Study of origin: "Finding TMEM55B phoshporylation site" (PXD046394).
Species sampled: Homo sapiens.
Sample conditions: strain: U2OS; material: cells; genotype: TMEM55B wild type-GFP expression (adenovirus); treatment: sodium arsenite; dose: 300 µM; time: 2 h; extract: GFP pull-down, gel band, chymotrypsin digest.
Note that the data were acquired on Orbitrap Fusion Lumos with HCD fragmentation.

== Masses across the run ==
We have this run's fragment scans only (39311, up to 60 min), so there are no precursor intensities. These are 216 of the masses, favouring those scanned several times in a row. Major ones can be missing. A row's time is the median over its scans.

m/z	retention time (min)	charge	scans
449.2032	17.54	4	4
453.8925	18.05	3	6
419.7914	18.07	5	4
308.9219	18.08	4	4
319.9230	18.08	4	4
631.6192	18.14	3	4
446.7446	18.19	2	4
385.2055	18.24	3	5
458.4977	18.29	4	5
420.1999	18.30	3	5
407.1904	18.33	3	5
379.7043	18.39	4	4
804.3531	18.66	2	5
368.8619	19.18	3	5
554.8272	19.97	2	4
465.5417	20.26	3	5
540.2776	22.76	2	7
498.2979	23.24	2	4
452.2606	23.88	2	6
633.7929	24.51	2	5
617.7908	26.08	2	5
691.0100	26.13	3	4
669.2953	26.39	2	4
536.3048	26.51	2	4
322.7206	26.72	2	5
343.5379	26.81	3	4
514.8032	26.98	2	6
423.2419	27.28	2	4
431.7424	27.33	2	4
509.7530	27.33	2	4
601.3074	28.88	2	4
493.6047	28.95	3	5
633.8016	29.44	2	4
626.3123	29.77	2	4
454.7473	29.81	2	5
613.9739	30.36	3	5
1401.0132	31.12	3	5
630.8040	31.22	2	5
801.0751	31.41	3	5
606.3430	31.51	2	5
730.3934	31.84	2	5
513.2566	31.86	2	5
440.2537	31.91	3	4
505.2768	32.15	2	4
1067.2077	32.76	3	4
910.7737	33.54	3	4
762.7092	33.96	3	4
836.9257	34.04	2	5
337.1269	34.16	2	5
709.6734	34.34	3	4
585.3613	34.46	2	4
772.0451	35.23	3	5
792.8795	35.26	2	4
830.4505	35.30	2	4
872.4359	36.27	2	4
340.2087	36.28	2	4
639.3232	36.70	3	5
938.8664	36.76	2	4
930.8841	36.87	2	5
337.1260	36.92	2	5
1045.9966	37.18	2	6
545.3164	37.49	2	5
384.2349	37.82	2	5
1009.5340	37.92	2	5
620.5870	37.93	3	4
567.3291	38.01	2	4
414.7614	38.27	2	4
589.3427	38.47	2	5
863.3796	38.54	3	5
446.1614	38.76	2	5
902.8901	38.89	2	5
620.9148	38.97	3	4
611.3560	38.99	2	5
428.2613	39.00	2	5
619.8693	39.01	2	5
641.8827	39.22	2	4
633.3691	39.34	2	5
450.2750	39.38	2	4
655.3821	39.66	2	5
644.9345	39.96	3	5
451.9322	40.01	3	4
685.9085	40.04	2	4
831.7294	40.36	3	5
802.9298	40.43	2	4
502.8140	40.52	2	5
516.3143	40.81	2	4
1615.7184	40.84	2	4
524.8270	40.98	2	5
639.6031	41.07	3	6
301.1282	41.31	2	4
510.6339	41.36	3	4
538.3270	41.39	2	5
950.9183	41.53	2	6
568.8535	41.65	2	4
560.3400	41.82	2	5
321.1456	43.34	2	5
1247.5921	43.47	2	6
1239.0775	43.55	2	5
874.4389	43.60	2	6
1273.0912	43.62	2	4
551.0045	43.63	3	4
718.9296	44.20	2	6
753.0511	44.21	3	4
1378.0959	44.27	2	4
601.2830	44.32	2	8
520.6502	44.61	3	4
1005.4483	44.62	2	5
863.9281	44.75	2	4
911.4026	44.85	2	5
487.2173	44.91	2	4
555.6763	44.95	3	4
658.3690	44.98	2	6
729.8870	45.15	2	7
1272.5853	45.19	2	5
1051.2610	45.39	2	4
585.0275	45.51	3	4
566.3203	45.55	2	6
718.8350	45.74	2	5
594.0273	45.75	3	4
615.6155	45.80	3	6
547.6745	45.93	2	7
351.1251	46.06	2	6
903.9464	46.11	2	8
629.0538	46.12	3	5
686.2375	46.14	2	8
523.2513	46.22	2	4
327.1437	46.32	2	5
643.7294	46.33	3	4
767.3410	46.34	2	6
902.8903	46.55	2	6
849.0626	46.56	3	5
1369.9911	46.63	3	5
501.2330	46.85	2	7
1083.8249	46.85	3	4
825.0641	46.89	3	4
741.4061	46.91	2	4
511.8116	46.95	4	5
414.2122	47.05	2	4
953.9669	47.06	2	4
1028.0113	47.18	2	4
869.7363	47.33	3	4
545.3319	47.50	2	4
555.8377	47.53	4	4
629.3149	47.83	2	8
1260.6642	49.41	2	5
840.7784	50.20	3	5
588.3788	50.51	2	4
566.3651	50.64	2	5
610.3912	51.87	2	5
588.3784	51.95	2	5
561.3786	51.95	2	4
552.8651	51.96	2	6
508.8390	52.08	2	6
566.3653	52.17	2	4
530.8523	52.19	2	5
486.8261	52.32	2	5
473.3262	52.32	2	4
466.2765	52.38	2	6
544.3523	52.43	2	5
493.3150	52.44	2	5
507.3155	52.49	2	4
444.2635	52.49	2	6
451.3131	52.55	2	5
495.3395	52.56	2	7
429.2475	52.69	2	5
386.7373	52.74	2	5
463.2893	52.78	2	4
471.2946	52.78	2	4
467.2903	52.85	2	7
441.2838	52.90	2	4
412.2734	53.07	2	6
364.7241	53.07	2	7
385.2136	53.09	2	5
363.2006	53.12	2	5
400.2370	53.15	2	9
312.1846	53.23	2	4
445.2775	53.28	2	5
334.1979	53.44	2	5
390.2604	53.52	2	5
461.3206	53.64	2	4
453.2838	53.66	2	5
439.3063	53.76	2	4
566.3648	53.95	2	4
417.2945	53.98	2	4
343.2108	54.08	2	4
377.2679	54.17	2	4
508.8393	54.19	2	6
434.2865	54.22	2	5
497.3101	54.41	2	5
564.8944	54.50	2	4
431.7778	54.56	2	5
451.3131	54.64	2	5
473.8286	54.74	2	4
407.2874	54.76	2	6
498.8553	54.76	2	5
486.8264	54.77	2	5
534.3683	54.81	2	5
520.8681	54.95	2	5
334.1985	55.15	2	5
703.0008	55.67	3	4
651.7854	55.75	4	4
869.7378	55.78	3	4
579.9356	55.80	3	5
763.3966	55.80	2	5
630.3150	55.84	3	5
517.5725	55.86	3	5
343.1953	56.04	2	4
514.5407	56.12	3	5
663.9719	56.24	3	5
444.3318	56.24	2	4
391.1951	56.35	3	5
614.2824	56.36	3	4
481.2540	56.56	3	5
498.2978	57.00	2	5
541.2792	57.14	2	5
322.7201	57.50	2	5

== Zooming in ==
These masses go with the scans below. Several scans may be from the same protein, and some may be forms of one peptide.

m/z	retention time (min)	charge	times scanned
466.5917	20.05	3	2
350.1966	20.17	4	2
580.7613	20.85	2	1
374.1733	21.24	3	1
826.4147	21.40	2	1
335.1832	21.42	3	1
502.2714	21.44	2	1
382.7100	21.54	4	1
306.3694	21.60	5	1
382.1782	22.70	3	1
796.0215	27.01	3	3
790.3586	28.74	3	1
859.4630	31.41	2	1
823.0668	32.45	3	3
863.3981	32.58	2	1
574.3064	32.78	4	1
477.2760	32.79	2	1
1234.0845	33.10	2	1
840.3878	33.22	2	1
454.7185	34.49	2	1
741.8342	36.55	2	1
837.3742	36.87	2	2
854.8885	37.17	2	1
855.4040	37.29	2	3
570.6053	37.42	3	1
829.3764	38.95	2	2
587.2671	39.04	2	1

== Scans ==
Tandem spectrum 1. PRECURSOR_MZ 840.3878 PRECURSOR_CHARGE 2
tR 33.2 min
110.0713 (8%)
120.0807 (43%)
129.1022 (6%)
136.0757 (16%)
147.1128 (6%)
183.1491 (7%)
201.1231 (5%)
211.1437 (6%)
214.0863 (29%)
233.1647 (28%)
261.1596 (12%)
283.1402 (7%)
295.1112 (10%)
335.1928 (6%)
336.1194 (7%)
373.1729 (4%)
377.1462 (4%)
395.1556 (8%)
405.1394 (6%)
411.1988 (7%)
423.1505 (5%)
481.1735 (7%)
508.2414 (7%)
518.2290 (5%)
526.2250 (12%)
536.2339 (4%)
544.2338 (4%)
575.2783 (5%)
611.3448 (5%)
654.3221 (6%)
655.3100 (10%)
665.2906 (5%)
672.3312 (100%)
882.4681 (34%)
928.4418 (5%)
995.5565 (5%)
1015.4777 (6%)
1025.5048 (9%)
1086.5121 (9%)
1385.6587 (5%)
Peak annotations:
ion	m/z
immonium F	120.0807
y1-H2O	129.1022
immonium Y	136.0757
y1	147.1128
b2	295.1112
y3	335.1928
b4	481.1735
y9^2	508.2414
y5	611.3448
b6	665.2906
y8	928.4418
y9	1015.4777
y10	1086.5121
y13	1385.6587
Peptide call: FM[Oxidation]ADIASGMEYLSTK (99%)

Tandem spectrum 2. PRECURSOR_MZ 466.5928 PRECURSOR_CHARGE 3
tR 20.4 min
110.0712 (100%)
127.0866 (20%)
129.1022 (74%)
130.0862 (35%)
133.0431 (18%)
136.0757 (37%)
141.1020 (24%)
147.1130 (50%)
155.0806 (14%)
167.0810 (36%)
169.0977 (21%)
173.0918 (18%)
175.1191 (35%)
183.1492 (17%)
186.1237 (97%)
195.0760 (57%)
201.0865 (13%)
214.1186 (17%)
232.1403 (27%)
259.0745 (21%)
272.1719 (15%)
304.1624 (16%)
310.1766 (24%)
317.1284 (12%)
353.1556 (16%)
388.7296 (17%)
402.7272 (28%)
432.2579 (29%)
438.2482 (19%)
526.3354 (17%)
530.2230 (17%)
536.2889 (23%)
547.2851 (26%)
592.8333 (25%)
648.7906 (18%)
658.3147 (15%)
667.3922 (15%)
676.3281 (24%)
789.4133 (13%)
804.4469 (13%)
Peak annotations:
ion	m/z
immonium H	110.0712
y1-H2O	129.1022
y1-NH3	130.0862
immonium Y	136.0757
y1	147.1130
a2	186.1237
b2	214.1186
y2	310.1766
y9^2	536.2889
y10^2	592.8333
Peptide call: NVLSNRPVHAYK (90%)
Likely interfering peptide: EM[Oxidation]EAELEDERK, 3+, precursor 465.54. Ions: y3 432.2579, y4 547.2851, y5 676.3281, y6 789.4133

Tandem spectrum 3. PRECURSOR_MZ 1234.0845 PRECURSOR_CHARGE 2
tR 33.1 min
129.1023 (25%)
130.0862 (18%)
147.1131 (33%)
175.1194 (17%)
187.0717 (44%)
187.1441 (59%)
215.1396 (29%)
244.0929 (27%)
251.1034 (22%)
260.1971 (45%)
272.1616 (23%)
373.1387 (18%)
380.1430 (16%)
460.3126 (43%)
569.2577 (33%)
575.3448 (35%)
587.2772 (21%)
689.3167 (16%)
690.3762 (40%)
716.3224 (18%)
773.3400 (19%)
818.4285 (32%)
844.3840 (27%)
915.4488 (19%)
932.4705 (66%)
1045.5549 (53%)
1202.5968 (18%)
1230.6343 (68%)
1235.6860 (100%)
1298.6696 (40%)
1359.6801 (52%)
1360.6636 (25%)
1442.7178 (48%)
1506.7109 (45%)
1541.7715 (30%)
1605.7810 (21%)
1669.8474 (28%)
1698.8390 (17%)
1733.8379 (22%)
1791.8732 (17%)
Peak annotations:
ion	m/z
y1-H2O	129.1023
y1-NH3	130.0862
y1	147.1131
int. GE	187.0717
a2	187.1441
b2	215.1396
int. QD	244.0929
y2	260.1971
b3	272.1616
int. GEGE	373.1387
y4	460.3126
b6-H2O	569.2577
y5	575.3448
y6	690.3762
b7-H2O	716.3224
b8-H2O	773.3400
y7	818.4285
b9-H2O	844.3840
y8-NH3	915.4488
y8	932.4705
y9	1045.5549
y11	1230.6343
y12	1359.6801
y13-CH4SO	1442.7178
y13	1506.7109
y14	1605.7810
y16-CH4SO	1669.8474
y16	1733.8379
Peptide call: TLGEGEFGAVM[Oxidation]EGQLNQDDSILK (99%)

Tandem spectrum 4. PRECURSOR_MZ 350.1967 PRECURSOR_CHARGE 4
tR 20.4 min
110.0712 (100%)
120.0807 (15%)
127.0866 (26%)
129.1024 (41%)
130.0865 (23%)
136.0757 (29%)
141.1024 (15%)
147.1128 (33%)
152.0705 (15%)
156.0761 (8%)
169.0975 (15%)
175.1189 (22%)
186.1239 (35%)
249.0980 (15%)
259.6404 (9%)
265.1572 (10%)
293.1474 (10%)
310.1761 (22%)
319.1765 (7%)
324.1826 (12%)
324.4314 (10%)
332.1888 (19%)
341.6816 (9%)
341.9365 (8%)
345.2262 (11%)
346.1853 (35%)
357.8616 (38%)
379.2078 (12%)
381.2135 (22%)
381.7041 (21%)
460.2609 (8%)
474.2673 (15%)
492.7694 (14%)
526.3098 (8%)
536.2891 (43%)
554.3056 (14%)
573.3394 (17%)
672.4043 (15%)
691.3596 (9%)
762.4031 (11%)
The same neutral mass as scan 2, at another charge and at about the same time. Recurring here: that scan's y1, y2 and y9^2.
Peak annotations:
ion	m/z
immonium H	110.0712
y1-H2O	129.1024
y1-NH3	130.0865
immonium Y	136.0757
y1	147.1128
a2	186.1239
y4^2	259.6404
y2-NH3	293.1474
y2	310.1761
y9^3	357.8616
y3	381.2135
y8^2	492.7694
y9^2	536.2891
Peptide call: NVLSNRPVHAYK (99%)

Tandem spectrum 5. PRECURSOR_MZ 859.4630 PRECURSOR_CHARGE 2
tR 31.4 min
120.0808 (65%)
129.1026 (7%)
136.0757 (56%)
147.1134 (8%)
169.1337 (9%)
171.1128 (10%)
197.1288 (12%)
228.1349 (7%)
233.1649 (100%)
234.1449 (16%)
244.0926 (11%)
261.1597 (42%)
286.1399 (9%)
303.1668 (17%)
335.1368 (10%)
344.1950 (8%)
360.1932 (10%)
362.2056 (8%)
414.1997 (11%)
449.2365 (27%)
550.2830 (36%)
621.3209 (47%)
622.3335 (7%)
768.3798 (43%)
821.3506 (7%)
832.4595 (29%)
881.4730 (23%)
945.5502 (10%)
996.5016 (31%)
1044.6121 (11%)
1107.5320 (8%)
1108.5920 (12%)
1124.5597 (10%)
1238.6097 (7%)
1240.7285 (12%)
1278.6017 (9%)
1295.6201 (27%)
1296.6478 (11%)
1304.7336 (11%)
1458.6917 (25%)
Peak annotations:
ion	m/z
y1-H2O	129.1026
immonium Y	136.0757
y1	147.1134
b2	171.1128
b3	286.1399
b4	414.1997
y7	832.4595
y8	945.5502
y9-CH4SO	1044.6121
y11-CH4SO	1240.7285
y11	1304.7336
Peptide call: LGDQPVYLPTQM[Oxidation]LVK (99%)

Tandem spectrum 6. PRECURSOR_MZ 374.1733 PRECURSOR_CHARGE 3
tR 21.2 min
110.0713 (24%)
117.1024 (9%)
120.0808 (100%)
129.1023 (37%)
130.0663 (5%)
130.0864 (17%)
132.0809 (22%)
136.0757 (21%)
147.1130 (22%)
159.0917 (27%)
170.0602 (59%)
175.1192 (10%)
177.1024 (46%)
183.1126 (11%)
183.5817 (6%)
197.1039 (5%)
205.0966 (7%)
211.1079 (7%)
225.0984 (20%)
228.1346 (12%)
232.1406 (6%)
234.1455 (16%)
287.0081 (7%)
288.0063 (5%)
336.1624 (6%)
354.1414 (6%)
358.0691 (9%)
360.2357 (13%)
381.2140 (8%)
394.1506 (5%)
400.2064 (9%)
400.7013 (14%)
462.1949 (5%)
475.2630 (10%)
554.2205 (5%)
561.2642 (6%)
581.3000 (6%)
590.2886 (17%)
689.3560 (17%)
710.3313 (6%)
Peak annotations:
ion	m/z
immonium H	110.0713
immonium F	120.0808
y1-H2O	129.1023
y1-NH3	130.0864
y1	147.1130
immonium W	159.0917
y2	234.1455
int. SHE	354.1414
y3	381.2140
y5	581.3000
y6	710.3313
Peptide call: WSHEAEFSK (99%)

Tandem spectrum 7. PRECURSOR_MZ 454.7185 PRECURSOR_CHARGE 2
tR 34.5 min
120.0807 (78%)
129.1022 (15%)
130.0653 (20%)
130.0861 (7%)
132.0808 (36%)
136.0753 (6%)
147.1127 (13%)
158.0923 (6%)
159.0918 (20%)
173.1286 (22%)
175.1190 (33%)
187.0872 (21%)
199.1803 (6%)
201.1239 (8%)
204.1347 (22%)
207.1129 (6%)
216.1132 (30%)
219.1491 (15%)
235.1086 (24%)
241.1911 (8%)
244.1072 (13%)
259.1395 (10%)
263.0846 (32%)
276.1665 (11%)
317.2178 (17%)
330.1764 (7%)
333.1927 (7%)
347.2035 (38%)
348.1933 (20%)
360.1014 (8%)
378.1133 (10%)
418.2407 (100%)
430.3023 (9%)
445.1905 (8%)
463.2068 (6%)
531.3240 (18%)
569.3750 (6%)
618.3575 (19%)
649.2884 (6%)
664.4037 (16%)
Peak annotations:
ion	m/z
immonium F	120.0807
y1-NH3	158.0923
int. SL-CO	173.1286
y1	175.1190
int. SL	201.1239
int. FS-CO	207.1129
int. FS	235.1086
y2-NH3	259.1395
a2	263.0846
y2	276.1665
y3-NH3	330.1764
y3	347.2035
int. FSL	348.1933
b3-H2O	360.1014
b3	378.1133
y4	418.2407
y5	531.3240
y6	618.3575
Peptide call: C[Pyro-carbamidomethyl]FSLAATR (75%); or none of these (25%)

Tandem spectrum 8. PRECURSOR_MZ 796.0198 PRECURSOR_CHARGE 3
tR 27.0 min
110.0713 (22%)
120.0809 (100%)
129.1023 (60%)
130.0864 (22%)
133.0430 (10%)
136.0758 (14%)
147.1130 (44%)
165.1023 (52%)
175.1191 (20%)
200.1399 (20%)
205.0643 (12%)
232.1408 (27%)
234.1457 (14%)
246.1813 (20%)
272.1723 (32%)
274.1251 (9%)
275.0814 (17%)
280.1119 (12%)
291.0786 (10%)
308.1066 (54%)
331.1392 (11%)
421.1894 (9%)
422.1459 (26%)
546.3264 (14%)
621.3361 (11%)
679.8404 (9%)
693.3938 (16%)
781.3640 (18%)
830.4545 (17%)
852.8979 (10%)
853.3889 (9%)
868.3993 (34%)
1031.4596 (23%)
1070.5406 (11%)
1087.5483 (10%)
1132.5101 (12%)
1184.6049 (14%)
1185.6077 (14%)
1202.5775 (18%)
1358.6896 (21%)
Peak annotations:
ion	m/z
immonium H	110.0713
immonium F	120.0809
y1-H2O	129.1023
y1-NH3	130.0864
immonium C(cam)	133.0430
y1	147.1130
int. M[Oxidation]G	205.0643
y2	246.1813
int. C[Carbamidomethyl]N	275.0814
a2	280.1119
b2	308.1066
b3	422.1459
y5	546.3264
y12^2	679.8404
y6	693.3938
y7	830.4545
y16^2	852.8979
y19-NH3^2	1031.4596
y9-NH3	1070.5406
y9	1087.5483
y10	1202.5775
Peptide call: FC[Carbamidomethyl]NIM[Oxidation]GSSN[Deamidated]GVDQEHFSNVVK (90%)

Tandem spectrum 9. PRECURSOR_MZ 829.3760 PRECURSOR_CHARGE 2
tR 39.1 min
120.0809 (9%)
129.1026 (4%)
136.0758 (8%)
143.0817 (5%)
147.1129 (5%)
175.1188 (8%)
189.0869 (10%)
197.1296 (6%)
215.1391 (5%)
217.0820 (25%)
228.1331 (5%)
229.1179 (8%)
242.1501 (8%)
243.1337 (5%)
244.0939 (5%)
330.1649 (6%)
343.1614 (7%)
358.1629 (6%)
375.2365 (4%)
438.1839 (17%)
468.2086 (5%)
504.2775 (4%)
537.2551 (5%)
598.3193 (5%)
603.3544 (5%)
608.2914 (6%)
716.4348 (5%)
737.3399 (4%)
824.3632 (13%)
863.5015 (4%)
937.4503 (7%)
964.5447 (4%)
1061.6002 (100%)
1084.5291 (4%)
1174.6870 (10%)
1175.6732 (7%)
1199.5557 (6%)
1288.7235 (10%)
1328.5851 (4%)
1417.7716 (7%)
Peak annotations:
ion	m/z
immonium F	120.0809
y1-H2O	129.1026
y1	147.1129
a2	189.0869
b2	217.0820
b3	330.1649
int. LED	358.1629
y3	438.1839
y4	537.2551
y5	608.2914
y6	737.3399
y7	824.3632
y8	937.4503
y9	1084.5291
y10	1199.5557
y11	1328.5851
Peptide call: SELEDFLSEAVC[Carbamidomethyl]MK (99%)
Likely interfering peptide: AAVENLPTFLVELSR, 2+, precursor 829.96. Ions: b2 143.0817, y1 175.1188, b3 242.1501, y3 375.2365, y4 504.2775, b6 598.3193, y6 716.4348, y7 863.5015, y8 964.5447, y9 1061.6002, y10 1174.6870, y11 1288.7235, y12 1417.7716

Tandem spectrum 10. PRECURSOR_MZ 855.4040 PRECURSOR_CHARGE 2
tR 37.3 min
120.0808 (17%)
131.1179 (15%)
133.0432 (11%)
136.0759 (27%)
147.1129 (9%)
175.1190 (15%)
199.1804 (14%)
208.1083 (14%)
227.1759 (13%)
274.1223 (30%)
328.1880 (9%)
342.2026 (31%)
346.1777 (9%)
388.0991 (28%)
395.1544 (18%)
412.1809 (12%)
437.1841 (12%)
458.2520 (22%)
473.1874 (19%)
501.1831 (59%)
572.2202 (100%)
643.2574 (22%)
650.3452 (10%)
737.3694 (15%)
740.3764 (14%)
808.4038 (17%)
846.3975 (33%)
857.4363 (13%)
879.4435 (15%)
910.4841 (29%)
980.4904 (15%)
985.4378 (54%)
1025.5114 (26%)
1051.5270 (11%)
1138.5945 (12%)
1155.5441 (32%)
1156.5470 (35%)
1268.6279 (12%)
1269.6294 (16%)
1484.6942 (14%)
Peak annotations:
ion	m/z
immonium C(cam)	133.0432
immonium Y	136.0759
y1	175.1190
b2-H2O	208.1083
b4-NH3	395.1544
b4	412.1809
b5	572.2202
y6	740.3764
precursor-H2O^2	846.3975
y8	910.4841
y9	1025.5114
y10	1138.5945
y13	1484.6942
Peptide call: QPADC[Carbamidomethyl]LDGLYALMSR (99%)
Likely interfering peptide: LC[Carbamidomethyl]YVALDFEQEM[Oxidation]ATAASSSSLEK, 3+, precursor 856.06. Ions: y1 147.1129, b2 274.1223, b3 437.1841, y7 737.3694, y8 808.4038, y9 879.4435, y10 980.4904, y11 1051.5270

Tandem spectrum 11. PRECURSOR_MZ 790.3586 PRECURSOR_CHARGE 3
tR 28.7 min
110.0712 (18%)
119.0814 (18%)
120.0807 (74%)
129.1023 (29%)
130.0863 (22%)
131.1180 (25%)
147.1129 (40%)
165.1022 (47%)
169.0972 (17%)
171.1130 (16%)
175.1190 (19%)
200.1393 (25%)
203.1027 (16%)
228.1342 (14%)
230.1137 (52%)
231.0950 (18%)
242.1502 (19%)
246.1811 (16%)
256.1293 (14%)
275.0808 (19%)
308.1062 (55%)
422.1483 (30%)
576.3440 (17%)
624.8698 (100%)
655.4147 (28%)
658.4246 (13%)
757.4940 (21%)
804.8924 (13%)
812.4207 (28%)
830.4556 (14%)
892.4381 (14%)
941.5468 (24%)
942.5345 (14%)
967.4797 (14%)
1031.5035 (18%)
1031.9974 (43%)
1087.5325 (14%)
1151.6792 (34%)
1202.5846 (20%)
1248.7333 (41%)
Compared with scan 8, this peptide measures about 16.98 Da lighter. Shared peaks include that scan's b2, b3, y1, y2, y7, y9 and y10.
Peak annotations:
ion	m/z
immonium H	110.0712
immonium F	120.0807
y1-H2O	129.1023
y1-NH3	130.0863
y1	147.1129
y2	246.1811
b2	308.1062
b3	422.1483
y7	830.4556
y19^2	1031.5035
y9	1087.5325
y10	1202.5846
Peptide call: FC[Carbamidomethyl]NIMGSSNGVDQEHFSNVVK (90%)
Likely interfering peptide: TQTPPLGQTPQLGLK, 2+, precursor 789.95. Ions: b2 230.1137, y6 655.4147, y9 941.5468, y11 1151.6792, y12 1248.7333

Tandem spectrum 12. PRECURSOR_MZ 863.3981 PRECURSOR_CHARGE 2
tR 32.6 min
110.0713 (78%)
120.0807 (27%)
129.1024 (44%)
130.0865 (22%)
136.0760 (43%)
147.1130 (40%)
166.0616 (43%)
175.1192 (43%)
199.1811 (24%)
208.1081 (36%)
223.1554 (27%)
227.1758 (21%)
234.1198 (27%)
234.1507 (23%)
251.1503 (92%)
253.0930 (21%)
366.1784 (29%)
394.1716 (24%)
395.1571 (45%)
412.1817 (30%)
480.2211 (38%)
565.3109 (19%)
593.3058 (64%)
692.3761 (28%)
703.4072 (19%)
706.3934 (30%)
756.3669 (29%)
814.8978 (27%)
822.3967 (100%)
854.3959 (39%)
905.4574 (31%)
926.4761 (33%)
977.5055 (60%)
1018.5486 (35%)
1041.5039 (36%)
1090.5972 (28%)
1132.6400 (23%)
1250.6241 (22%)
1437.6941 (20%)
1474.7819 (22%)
Compared with scan 10, the neutral mass is about 15.99 Da heavier. The peaks in common include that scan's b4 and y1. Shifted by that mass: scan 10's y6 to 756.3669, y8 to 926.4761, y9 to 1041.5039.
Peak annotations:
ion	m/z
immonium Y	136.0760
y1	175.1192
b2-H2O	208.1081
b4-H2O	394.1716
b4-NH3	395.1571
b4	412.1817
y5	593.3058
y6-CH4SO	692.3761
y6	756.3669
precursor-H2O^2	854.3959
y8	926.4761
y9-CH4SO	977.5055
y9	1041.5039
y11-CH4SO	1250.6241
Peptide call: QPADC[Carbamidomethyl]LDGLYALM[Oxidation]SR (90%)

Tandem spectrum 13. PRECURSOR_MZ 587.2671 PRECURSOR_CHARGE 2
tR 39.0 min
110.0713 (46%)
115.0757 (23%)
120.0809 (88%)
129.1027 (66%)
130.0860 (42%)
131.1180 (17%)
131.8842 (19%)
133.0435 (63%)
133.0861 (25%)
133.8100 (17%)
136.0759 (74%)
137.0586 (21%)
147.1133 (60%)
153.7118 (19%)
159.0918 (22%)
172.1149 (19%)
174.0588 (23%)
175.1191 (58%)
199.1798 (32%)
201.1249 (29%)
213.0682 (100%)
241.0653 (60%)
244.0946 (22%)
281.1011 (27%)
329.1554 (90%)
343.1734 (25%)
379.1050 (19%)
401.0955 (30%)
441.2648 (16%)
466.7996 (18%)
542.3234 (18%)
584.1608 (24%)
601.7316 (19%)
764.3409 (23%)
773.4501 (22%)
Peak annotations: nothing assigned
Peptide call: unknown

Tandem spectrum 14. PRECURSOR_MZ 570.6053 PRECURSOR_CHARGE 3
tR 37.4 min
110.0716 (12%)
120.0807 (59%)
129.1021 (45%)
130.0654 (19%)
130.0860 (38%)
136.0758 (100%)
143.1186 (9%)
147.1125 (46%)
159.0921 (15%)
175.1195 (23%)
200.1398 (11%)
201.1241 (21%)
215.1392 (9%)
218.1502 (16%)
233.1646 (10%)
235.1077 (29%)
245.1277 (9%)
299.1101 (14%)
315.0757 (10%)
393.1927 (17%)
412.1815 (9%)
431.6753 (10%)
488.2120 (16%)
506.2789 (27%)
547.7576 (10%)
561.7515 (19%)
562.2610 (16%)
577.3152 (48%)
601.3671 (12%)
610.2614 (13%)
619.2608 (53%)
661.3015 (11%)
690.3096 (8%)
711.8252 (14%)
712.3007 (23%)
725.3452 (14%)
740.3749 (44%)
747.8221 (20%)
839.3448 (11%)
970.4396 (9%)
Same neutral mass as scan 10, in a different charge state and at about the same time. Recurring here: that scan's b4, y1 and y6.
Peak annotations:
ion	m/z
immonium Y	136.0758
y1	175.1195
y2-NH3	245.1277
y3	393.1927
b4	412.1815
y4	506.2789
y5	577.3152
y6	740.3749
b8-H2O	839.3448
b9	970.4396
Peptide call: QPADC[Carbamidomethyl]LDGLYALMSR (90%)

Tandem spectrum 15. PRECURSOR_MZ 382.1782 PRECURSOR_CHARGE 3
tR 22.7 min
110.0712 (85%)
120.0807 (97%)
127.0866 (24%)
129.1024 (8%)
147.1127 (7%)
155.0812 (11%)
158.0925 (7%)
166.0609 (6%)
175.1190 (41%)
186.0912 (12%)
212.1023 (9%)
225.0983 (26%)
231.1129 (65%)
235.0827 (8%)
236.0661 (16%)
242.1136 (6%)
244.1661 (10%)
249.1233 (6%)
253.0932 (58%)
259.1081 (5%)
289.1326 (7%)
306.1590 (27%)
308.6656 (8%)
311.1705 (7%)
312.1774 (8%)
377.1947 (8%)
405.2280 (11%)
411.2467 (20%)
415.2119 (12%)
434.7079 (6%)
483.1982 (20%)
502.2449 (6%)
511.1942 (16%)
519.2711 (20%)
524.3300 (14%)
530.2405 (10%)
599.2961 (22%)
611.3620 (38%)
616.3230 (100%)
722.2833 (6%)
Peak annotations:
ion	m/z
immonium H	110.0712
immonium F	120.0807
y1-NH3	158.0925
y1	175.1190
int. PN	212.1023
int. DH-CO	225.0983
a2	249.1233
int. DH	253.0932
b2-H2O	259.1081
y2-NH3	289.1326
y2	306.1590
y5^2	308.6656
int. PNV	311.1705
y6^2	377.1947
y3	405.2280
y7^2	434.7079
y4-NH3	502.2449
b4-H2O	511.1942
y4	519.2711
y5-NH3	599.2961
y5	616.3230
b6-H2O	722.2833
Peptide call: EFDHPNVMR (99%)

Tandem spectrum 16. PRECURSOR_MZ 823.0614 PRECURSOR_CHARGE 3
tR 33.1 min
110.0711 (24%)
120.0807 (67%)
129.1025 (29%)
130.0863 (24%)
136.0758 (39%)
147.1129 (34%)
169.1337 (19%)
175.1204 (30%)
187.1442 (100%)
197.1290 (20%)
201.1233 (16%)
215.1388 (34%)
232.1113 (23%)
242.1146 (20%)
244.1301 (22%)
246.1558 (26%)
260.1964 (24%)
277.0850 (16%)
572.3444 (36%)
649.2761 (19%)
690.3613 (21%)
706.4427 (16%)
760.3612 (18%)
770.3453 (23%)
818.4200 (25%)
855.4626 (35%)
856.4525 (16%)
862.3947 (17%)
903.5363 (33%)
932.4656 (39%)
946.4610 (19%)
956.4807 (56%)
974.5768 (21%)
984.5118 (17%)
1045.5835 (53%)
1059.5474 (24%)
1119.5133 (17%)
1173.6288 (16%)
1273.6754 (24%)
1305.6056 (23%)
The same neutral mass as scan 3, at another charge and at about the same time. The peaks in common include that scan's b2, y1, y2, y6, y7 and y8.
Peak annotations:
ion	m/z
immonium F	120.0807
y1-H2O	129.1025
y1-NH3	130.0863
y1	147.1129
y3^2	187.1442
b2-H2O	197.1290
b2	215.1388
y2	260.1964
y6	690.3613
y7	818.4200
b9	862.3947
y8	932.4656
Peptide call: TLGEGEFGAVM[Oxidation]EGQLNQDDSILK (90%)

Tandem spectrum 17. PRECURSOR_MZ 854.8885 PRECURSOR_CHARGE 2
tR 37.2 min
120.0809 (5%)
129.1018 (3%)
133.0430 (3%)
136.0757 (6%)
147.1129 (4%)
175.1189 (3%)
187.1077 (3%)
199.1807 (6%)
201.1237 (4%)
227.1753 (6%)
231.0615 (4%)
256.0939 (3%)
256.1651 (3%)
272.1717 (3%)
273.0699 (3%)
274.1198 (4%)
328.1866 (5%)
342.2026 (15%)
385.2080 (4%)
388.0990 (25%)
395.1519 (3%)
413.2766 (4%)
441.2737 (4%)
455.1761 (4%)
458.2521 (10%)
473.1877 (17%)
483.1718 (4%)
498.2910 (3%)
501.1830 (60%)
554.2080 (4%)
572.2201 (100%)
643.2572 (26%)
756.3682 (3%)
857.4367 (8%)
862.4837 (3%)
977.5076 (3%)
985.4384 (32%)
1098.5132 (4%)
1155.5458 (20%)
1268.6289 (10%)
Against scan 12, the neutral mass is about 17.02 Da lighter. Recurring here: scan 12's y1 and y6. Moved by the same mass: scan 12's b4 to 395.1519.
Peak annotations:
ion	m/z
immonium C(cam)	133.0430
immonium Y	136.0757
y1	175.1189
b4	395.1519
y6	756.3682
y8-CH4SO	862.4837
y9-CH4SO	977.5076
Peptide call: [Gln->pyro-Glu]-QPADC[Carbamidomethyl]LDGLYALM[Oxidation]SR (60%); or none of these (40%)
Likely interfering peptide: ILDVIGLPGEEDWPR, 2+, precursor 854.95. Ions: b2 227.1753, y2 272.1717, b3 342.2026, b4 441.2737, y3 458.2521, y8 985.4384, y10 1155.5458, y11 1268.6289

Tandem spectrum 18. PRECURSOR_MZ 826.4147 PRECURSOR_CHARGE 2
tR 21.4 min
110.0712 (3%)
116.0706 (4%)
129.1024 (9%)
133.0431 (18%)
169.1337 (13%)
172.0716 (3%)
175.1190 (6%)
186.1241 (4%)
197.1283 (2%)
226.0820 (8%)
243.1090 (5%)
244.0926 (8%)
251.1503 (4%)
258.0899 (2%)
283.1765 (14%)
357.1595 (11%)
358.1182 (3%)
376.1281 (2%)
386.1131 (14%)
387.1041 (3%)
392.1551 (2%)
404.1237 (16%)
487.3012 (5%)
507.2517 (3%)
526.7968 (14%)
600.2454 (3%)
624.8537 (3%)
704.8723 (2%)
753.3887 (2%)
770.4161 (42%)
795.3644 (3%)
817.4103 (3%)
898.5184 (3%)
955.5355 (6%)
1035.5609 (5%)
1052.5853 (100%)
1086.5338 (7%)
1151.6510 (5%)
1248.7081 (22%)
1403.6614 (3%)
Peak annotations:
ion	m/z
immonium C(cam)	133.0431
int. PV-CO	169.1337
y1	175.1190
int. GK	186.1241
int. PV	197.1283
b2-H2O	226.0820
b2	244.0926
int. C[Carbamidomethyl]P	258.0899
int. PGK	283.1765
int. C[Carbamidomethyl]PV	357.1595
a3	376.1281
b3-H2O	386.1131
b3	404.1237
y5	487.3012
y11^2	526.7968
b5	600.2454
y13^2	624.8537
y14^2	704.8723
y8-NH3	753.3887
y8	770.4161
precursor-H2O^2	817.4103
y9	898.5184
y10	955.5355
y11-NH3	1035.5609
y11	1052.5853
y12	1151.6510
y13	1248.7081
Peptide call: ENC[Carbamidomethyl]PVPGKPGEAVAAR (99%)

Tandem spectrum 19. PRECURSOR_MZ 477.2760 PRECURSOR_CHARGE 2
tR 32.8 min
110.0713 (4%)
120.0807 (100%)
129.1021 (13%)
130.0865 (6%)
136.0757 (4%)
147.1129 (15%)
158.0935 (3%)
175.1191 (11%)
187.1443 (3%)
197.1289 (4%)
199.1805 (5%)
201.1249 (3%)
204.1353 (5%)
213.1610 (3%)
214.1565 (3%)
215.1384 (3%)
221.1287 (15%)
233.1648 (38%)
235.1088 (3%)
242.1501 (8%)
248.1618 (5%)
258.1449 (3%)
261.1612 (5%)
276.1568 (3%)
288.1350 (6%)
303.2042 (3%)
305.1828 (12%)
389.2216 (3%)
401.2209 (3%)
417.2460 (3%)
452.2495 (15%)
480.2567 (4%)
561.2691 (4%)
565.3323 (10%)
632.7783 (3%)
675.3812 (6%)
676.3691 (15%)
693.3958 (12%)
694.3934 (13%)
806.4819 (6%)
Peak annotations:
ion	m/z
immonium F	120.0807
y1-H2O	129.1021
y1-NH3	130.0865
y1	147.1129
int. LQ-CO	214.1565
a2	233.1648
int. LQ	242.1501
y2	248.1618
b2	261.1612
y3	305.1828
b3	389.2216
y4	452.2495
y5	565.3323
y6-H2O	675.3812
y6-NH3	676.3691
y6	693.3958
y7	806.4819
Peptide call: FLQLFGTK (99%)

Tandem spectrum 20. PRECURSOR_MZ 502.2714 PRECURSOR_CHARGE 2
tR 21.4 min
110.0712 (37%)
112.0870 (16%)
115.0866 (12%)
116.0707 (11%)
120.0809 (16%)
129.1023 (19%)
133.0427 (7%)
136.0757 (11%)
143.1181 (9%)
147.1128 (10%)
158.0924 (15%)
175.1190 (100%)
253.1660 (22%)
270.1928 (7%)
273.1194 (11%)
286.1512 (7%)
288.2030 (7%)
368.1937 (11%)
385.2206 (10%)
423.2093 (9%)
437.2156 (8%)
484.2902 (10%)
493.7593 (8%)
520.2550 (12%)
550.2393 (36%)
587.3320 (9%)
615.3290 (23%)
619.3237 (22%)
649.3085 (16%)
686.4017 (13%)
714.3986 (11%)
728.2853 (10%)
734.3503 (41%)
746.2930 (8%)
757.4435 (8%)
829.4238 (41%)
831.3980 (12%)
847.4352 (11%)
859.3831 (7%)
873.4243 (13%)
Peak annotations:
ion	m/z
immonium R-NH3	112.0870
y1-NH3	158.0924
y1	175.1190
b2-NH3	253.1660
b2	270.1928
y2-NH3	273.1194
b3-NH3	368.1937
b3	385.2206
y7-NH3^2	437.2156
b4	484.2902
precursor-NH3^2	493.7593
y4	520.2550
a5	587.3320
b5	615.3290
y5	619.3237
a6	686.4017
b6	714.3986
y6	734.3503
b7	829.4238
y7-NH3	873.4243
Peptide call: LRDVMVDR (99%)
Likely interfering peptide: EDDRETLVSQC[Carbamidomethyl]R, 3+, precursor 503.23. Ions: y4 550.2393, y5 649.3085, b6 746.2930, b7 859.3831

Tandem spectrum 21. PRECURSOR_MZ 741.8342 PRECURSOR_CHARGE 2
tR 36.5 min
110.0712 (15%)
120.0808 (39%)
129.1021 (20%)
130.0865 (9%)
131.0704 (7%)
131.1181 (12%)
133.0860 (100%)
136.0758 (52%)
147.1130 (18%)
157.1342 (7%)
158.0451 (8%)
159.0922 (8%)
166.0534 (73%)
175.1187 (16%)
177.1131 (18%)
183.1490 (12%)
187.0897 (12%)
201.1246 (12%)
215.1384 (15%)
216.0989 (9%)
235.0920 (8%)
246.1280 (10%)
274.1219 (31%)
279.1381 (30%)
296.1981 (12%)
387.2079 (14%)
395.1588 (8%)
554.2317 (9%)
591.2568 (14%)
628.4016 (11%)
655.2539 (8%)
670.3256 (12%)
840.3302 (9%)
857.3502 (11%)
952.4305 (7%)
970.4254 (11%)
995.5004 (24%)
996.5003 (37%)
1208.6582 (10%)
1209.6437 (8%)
Against scan 14, this peptide measures about 227.14 Da lighter. The peaks in common include scan 14's b9. Moved by the same mass: that scan's y3 to 166.0534 (y1 here), y4 to 279.1381 (y2 here).
Peak annotations:
ion	m/z
immonium Y	136.0758
y1	166.0534
y2-CH4SO	215.1384
y2	279.1381
b4-NH3	395.1588
b8-NH3	840.3302
b8	857.3502
b9-H2O	952.4305
b9	970.4254
Peptide call: QPADC[Carbamidomethyl]LDGLYALM[Oxidation] (80%); or none of these (20%)

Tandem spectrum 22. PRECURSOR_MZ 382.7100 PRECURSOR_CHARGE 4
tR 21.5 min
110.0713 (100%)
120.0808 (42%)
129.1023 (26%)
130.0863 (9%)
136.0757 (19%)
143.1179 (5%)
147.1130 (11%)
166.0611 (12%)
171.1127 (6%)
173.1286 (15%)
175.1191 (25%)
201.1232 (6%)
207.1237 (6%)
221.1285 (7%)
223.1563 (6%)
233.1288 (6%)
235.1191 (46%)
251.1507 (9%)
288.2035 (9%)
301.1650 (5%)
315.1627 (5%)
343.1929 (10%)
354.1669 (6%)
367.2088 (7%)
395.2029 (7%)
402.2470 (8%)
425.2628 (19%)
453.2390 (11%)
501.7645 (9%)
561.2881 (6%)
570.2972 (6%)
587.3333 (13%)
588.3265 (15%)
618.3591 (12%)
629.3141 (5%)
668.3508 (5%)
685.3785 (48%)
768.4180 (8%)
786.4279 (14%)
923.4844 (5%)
Peak annotations:
ion	m/z
immonium H	110.0713
immonium Y	136.0757
a2	143.1179
b2	171.1127
int. SL-CO	173.1286
y1	175.1191
int. SL	201.1232
int. HP-CO	207.1237
int. LH-CO	223.1563
int. HP	235.1191
int. LH	251.1507
y2	288.2035
y5^2	343.1929
int. GSLH	395.2029
y3	425.2628
y11^3	453.2390
y8-H2O^2	501.7645
y9-H2O^2	570.2972
b6-H2O	587.3333
y4	588.3265
y5-NH3	668.3508
y5	685.3785
y6-H2O	768.4180
y6	786.4279
y7	923.4844
Peptide call: LGSLHPHTPYHIR (99%)

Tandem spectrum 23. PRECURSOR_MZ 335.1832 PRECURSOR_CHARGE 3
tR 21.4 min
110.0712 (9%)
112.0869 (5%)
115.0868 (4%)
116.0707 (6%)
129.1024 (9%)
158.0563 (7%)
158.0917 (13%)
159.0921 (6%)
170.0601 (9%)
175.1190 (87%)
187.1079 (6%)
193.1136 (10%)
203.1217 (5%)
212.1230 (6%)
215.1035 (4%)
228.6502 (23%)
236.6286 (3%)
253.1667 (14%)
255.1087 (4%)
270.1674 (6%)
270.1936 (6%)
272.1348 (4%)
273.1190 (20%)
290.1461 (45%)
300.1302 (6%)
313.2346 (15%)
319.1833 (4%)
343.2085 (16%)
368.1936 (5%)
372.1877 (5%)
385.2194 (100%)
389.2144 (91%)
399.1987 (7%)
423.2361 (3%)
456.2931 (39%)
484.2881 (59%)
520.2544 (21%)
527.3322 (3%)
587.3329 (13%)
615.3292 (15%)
The same neutral mass as scan 20, in a different charge state and at about the same time. Recurring here: that scan's b2, b3, b4, b5, y1 and y4.
Peak annotations:
ion	m/z
immonium R-NH3	112.0869
y1-NH3	158.0917
y1	175.1190
int. DV-CO	187.1079
b3^2	193.1136
int. DV	215.1035
b2-NH3	253.1667
b2	270.1936
y2-H2O	272.1348
y2-NH3	273.1190
y2	290.1461
b3-NH3	368.1936
y3-NH3	372.1877
b3	385.2194
y3	389.2144
a4	456.2931
b4	484.2881
y4	520.2544
a5	587.3329
b5	615.3292
Peptide call: LRDVMVDR (99%)

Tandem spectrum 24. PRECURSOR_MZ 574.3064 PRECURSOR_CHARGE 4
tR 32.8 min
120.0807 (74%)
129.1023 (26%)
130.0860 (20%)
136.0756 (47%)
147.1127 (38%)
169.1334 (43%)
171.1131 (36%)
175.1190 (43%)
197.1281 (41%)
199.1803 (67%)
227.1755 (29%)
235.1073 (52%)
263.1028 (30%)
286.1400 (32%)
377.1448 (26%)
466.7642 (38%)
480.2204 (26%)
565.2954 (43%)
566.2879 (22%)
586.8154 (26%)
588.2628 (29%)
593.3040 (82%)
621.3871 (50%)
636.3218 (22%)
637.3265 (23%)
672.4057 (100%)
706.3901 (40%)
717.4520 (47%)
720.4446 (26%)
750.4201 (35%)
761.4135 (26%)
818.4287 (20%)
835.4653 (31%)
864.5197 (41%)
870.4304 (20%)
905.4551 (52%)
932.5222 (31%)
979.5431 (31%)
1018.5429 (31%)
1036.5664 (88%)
Peak annotations:
ion	m/z
immonium F	120.0807
y1	175.1190
a2	199.1803
b2	227.1755
y10^2	586.8154
y6	761.4135
Peptide call: ILPVFDEPPNPTNVEESLKR (60%); or none of these (40%)

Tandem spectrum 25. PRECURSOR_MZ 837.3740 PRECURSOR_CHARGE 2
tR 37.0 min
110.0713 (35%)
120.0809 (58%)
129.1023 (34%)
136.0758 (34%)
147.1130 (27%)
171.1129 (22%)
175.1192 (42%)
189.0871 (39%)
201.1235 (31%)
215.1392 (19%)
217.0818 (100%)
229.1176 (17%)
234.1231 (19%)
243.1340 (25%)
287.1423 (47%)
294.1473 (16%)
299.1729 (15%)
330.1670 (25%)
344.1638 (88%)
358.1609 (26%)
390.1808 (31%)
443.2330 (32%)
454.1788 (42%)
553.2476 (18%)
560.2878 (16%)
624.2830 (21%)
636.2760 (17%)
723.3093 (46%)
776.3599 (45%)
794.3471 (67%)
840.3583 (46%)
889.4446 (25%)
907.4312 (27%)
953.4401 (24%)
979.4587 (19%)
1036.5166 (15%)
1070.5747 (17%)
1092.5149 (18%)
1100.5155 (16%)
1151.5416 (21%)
Against scan 9, the neutral mass is about 16.00 Da heavier. Recurring here: scan 9's b2, b3 and y1. Shifted by that mass: scan 9's y3 to 454.1788, y4 to 553.2476, y5 to 624.2830, y7 to 840.3583, y8 to 953.4401.
Peak annotations:
ion	m/z
immonium F	120.0809
y1-H2O	129.1023
y1	147.1130
a2	189.0871
b2	217.0818
y2	294.1473
b3	330.1670
int. LED	358.1609
y3-CH4SO	390.1808
y3	454.1788
y4	553.2476
y5-CH4SO	560.2878
y5	624.2830
y7-CH4SO	776.3599
y7	840.3583
y8-CH4SO	889.4446
y8	953.4401
y9-CH4SO	1036.5166
y9	1100.5155
y10-CH4SO	1151.5416
Peptide call: SELEDFLSEAVC[Carbamidomethyl]M[Oxidation]K (99%)

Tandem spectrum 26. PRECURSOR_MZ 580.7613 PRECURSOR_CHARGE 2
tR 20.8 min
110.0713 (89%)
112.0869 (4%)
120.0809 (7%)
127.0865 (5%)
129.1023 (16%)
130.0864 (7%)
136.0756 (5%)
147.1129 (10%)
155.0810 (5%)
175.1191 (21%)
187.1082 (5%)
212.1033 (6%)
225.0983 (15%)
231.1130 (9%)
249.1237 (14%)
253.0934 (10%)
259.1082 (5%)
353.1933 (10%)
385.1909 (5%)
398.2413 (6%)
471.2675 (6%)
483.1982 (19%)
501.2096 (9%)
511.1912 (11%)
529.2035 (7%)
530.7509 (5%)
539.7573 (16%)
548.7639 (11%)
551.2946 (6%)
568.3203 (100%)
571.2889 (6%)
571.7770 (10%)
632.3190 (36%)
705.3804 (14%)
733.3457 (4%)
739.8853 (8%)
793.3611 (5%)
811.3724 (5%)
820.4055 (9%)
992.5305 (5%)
Compared with scan 15, this peptide measures about 16.00 Da heavier. The peaks in common include scan 15's y1. Shifted by that mass, divided by the ion's charge: that scan's y5 to 632.3190, y6^2 to 385.1909.
Peak annotations:
ion	m/z
immonium H	110.0713
immonium R-NH3	112.0869
immonium F	120.0809
y1	175.1191
a2	249.1237
b2-H2O	259.1082
y6-CH4SO^2	353.1933
y6^2	385.1909
y4-CH4SO	471.2675
a4	501.2096
b4-H2O	511.1912
b4	529.2035
precursor-CH4SO^2	548.7639
y5-CH4SO	568.3203
y5	632.3190
y6-CH4SO	705.3804
y7-CH4SO	820.4055
Peptide call: EFDHPNVM[Oxidation]R (90%)

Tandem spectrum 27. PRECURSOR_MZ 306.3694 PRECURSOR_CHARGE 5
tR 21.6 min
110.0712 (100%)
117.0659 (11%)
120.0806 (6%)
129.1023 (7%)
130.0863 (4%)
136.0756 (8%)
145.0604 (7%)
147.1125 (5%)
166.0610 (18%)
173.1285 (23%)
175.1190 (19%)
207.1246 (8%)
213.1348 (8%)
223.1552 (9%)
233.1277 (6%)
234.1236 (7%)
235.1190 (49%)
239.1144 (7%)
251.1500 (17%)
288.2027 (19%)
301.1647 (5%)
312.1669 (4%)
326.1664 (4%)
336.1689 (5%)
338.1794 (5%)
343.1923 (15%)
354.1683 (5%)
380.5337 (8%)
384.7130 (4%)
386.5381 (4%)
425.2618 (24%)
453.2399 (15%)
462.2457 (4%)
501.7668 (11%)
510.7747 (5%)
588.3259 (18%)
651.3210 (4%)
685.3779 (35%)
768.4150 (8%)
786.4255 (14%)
The same neutral mass as scan 22, at another charge and at about the same time. Shared peaks include that scan's y1, y2, y3, y4, y5, y5^2, y6 and y11^3.
Peak annotations:
ion	m/z
immonium H	110.0712
int. GS-CO	117.0659
immonium Y	136.0756
int. GS	145.0604
y1	175.1190
int. HP-CO	207.1246
y3^2	213.1348
int. LH-CO	223.1552
int. HP	235.1190
int. HT	239.1144
int. LH	251.1500
y2	288.2027
int. PHT	336.1689
int. SLH	338.1794
y5^2	343.1923
y6-H2O^2	384.7130
y9^3	386.5381
y3	425.2618
y11^3	453.2399
y7^2	462.2457
y8-H2O^2	501.7668
y8^2	510.7747
y4	588.3259
y5	685.3779
y6-H2O	768.4150
y6	786.4255
Peptide call: LGSLHPHTPYHIR (99%)

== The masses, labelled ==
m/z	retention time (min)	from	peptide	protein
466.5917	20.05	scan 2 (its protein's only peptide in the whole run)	NVLSNRPVHAYK	DVL1P1 (or a close relative) (rests on one peptide)
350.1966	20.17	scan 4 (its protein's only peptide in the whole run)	NVLSNRPVHAYK	DVL1P1 (or a close relative) (rests on one peptide)
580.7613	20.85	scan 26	EFDHPNVM[Oxidation]R	AXL
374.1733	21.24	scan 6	WSHEAEFSK	DAGLB
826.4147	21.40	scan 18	ENC[Carbamidomethyl]PVPGKPGEAVAAR	TK1
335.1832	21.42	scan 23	LRDVMVDR	AXL
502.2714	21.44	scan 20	LRDVMVDR	AXL
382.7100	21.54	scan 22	LGSLHPHTPYHIR	AXL
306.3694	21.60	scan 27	LGSLHPHTPYHIR	AXL
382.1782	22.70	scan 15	EFDHPNVMR	AXL
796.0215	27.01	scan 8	FC[Carbamidomethyl]NIM[Oxidation]GSSN[Deamidated]GVDQEHFSNVVK	TMOD3
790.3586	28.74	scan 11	FC[Carbamidomethyl]NIMGSSNGVDQEHFSNVVK	TMOD3
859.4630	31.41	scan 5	LGDQPVYLPTQM[Oxidation]LVK	AXL
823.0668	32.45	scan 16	TLGEGEFGAVM[Oxidation]EGQLNQDDSILK	AXL
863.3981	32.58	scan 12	QPADC[Carbamidomethyl]LDGLYALM[Oxidation]SR	AXL
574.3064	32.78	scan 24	ILPVFDEPPNPTNVEESLKR (uncertain)	TMOD3, if the peptide is right
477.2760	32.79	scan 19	FLQLFGTK	TRIM47
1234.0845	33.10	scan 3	TLGEGEFGAVM[Oxidation]EGQLNQDDSILK	AXL
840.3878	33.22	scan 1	FM[Oxidation]ADIASGMEYLSTK	AXL
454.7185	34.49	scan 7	C[Pyro-carbamidomethyl]FSLAATR (uncertain)	TMOD3, if the peptide is right
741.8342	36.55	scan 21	QPADC[Carbamidomethyl]LDGLYALM[Oxidation] (uncertain)	AXL, if the peptide is right
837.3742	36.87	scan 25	SELEDFLSEAVC[Carbamidomethyl]M[Oxidation]K	AXL
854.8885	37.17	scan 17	[Gln->pyro-Glu]-QPADC[Carbamidomethyl]LDGLYALM[Oxidation]SR (uncertain)	AXL, if the peptide is right
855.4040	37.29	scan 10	QPADC[Carbamidomethyl]LDGLYALMSR	AXL
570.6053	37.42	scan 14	QPADC[Carbamidomethyl]LDGLYALMSR	AXL
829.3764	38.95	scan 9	SELEDFLSEAVC[Carbamidomethyl]MK	AXL
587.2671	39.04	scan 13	unknown	-

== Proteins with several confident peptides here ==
- Scans 1, 3, 5, 9, 10, 12, 14, 15, 16, 20, 22, 23, 25, 26 and 27: 8 peptides of Tyrosine-protein kinase receptor UFO (AXL, P30530). These scans cover residues 296-308, 526-533, 541-563, 577-599, 637-666 and 770-784 of its 894 residues. Scans 17 and 21 may belong here too.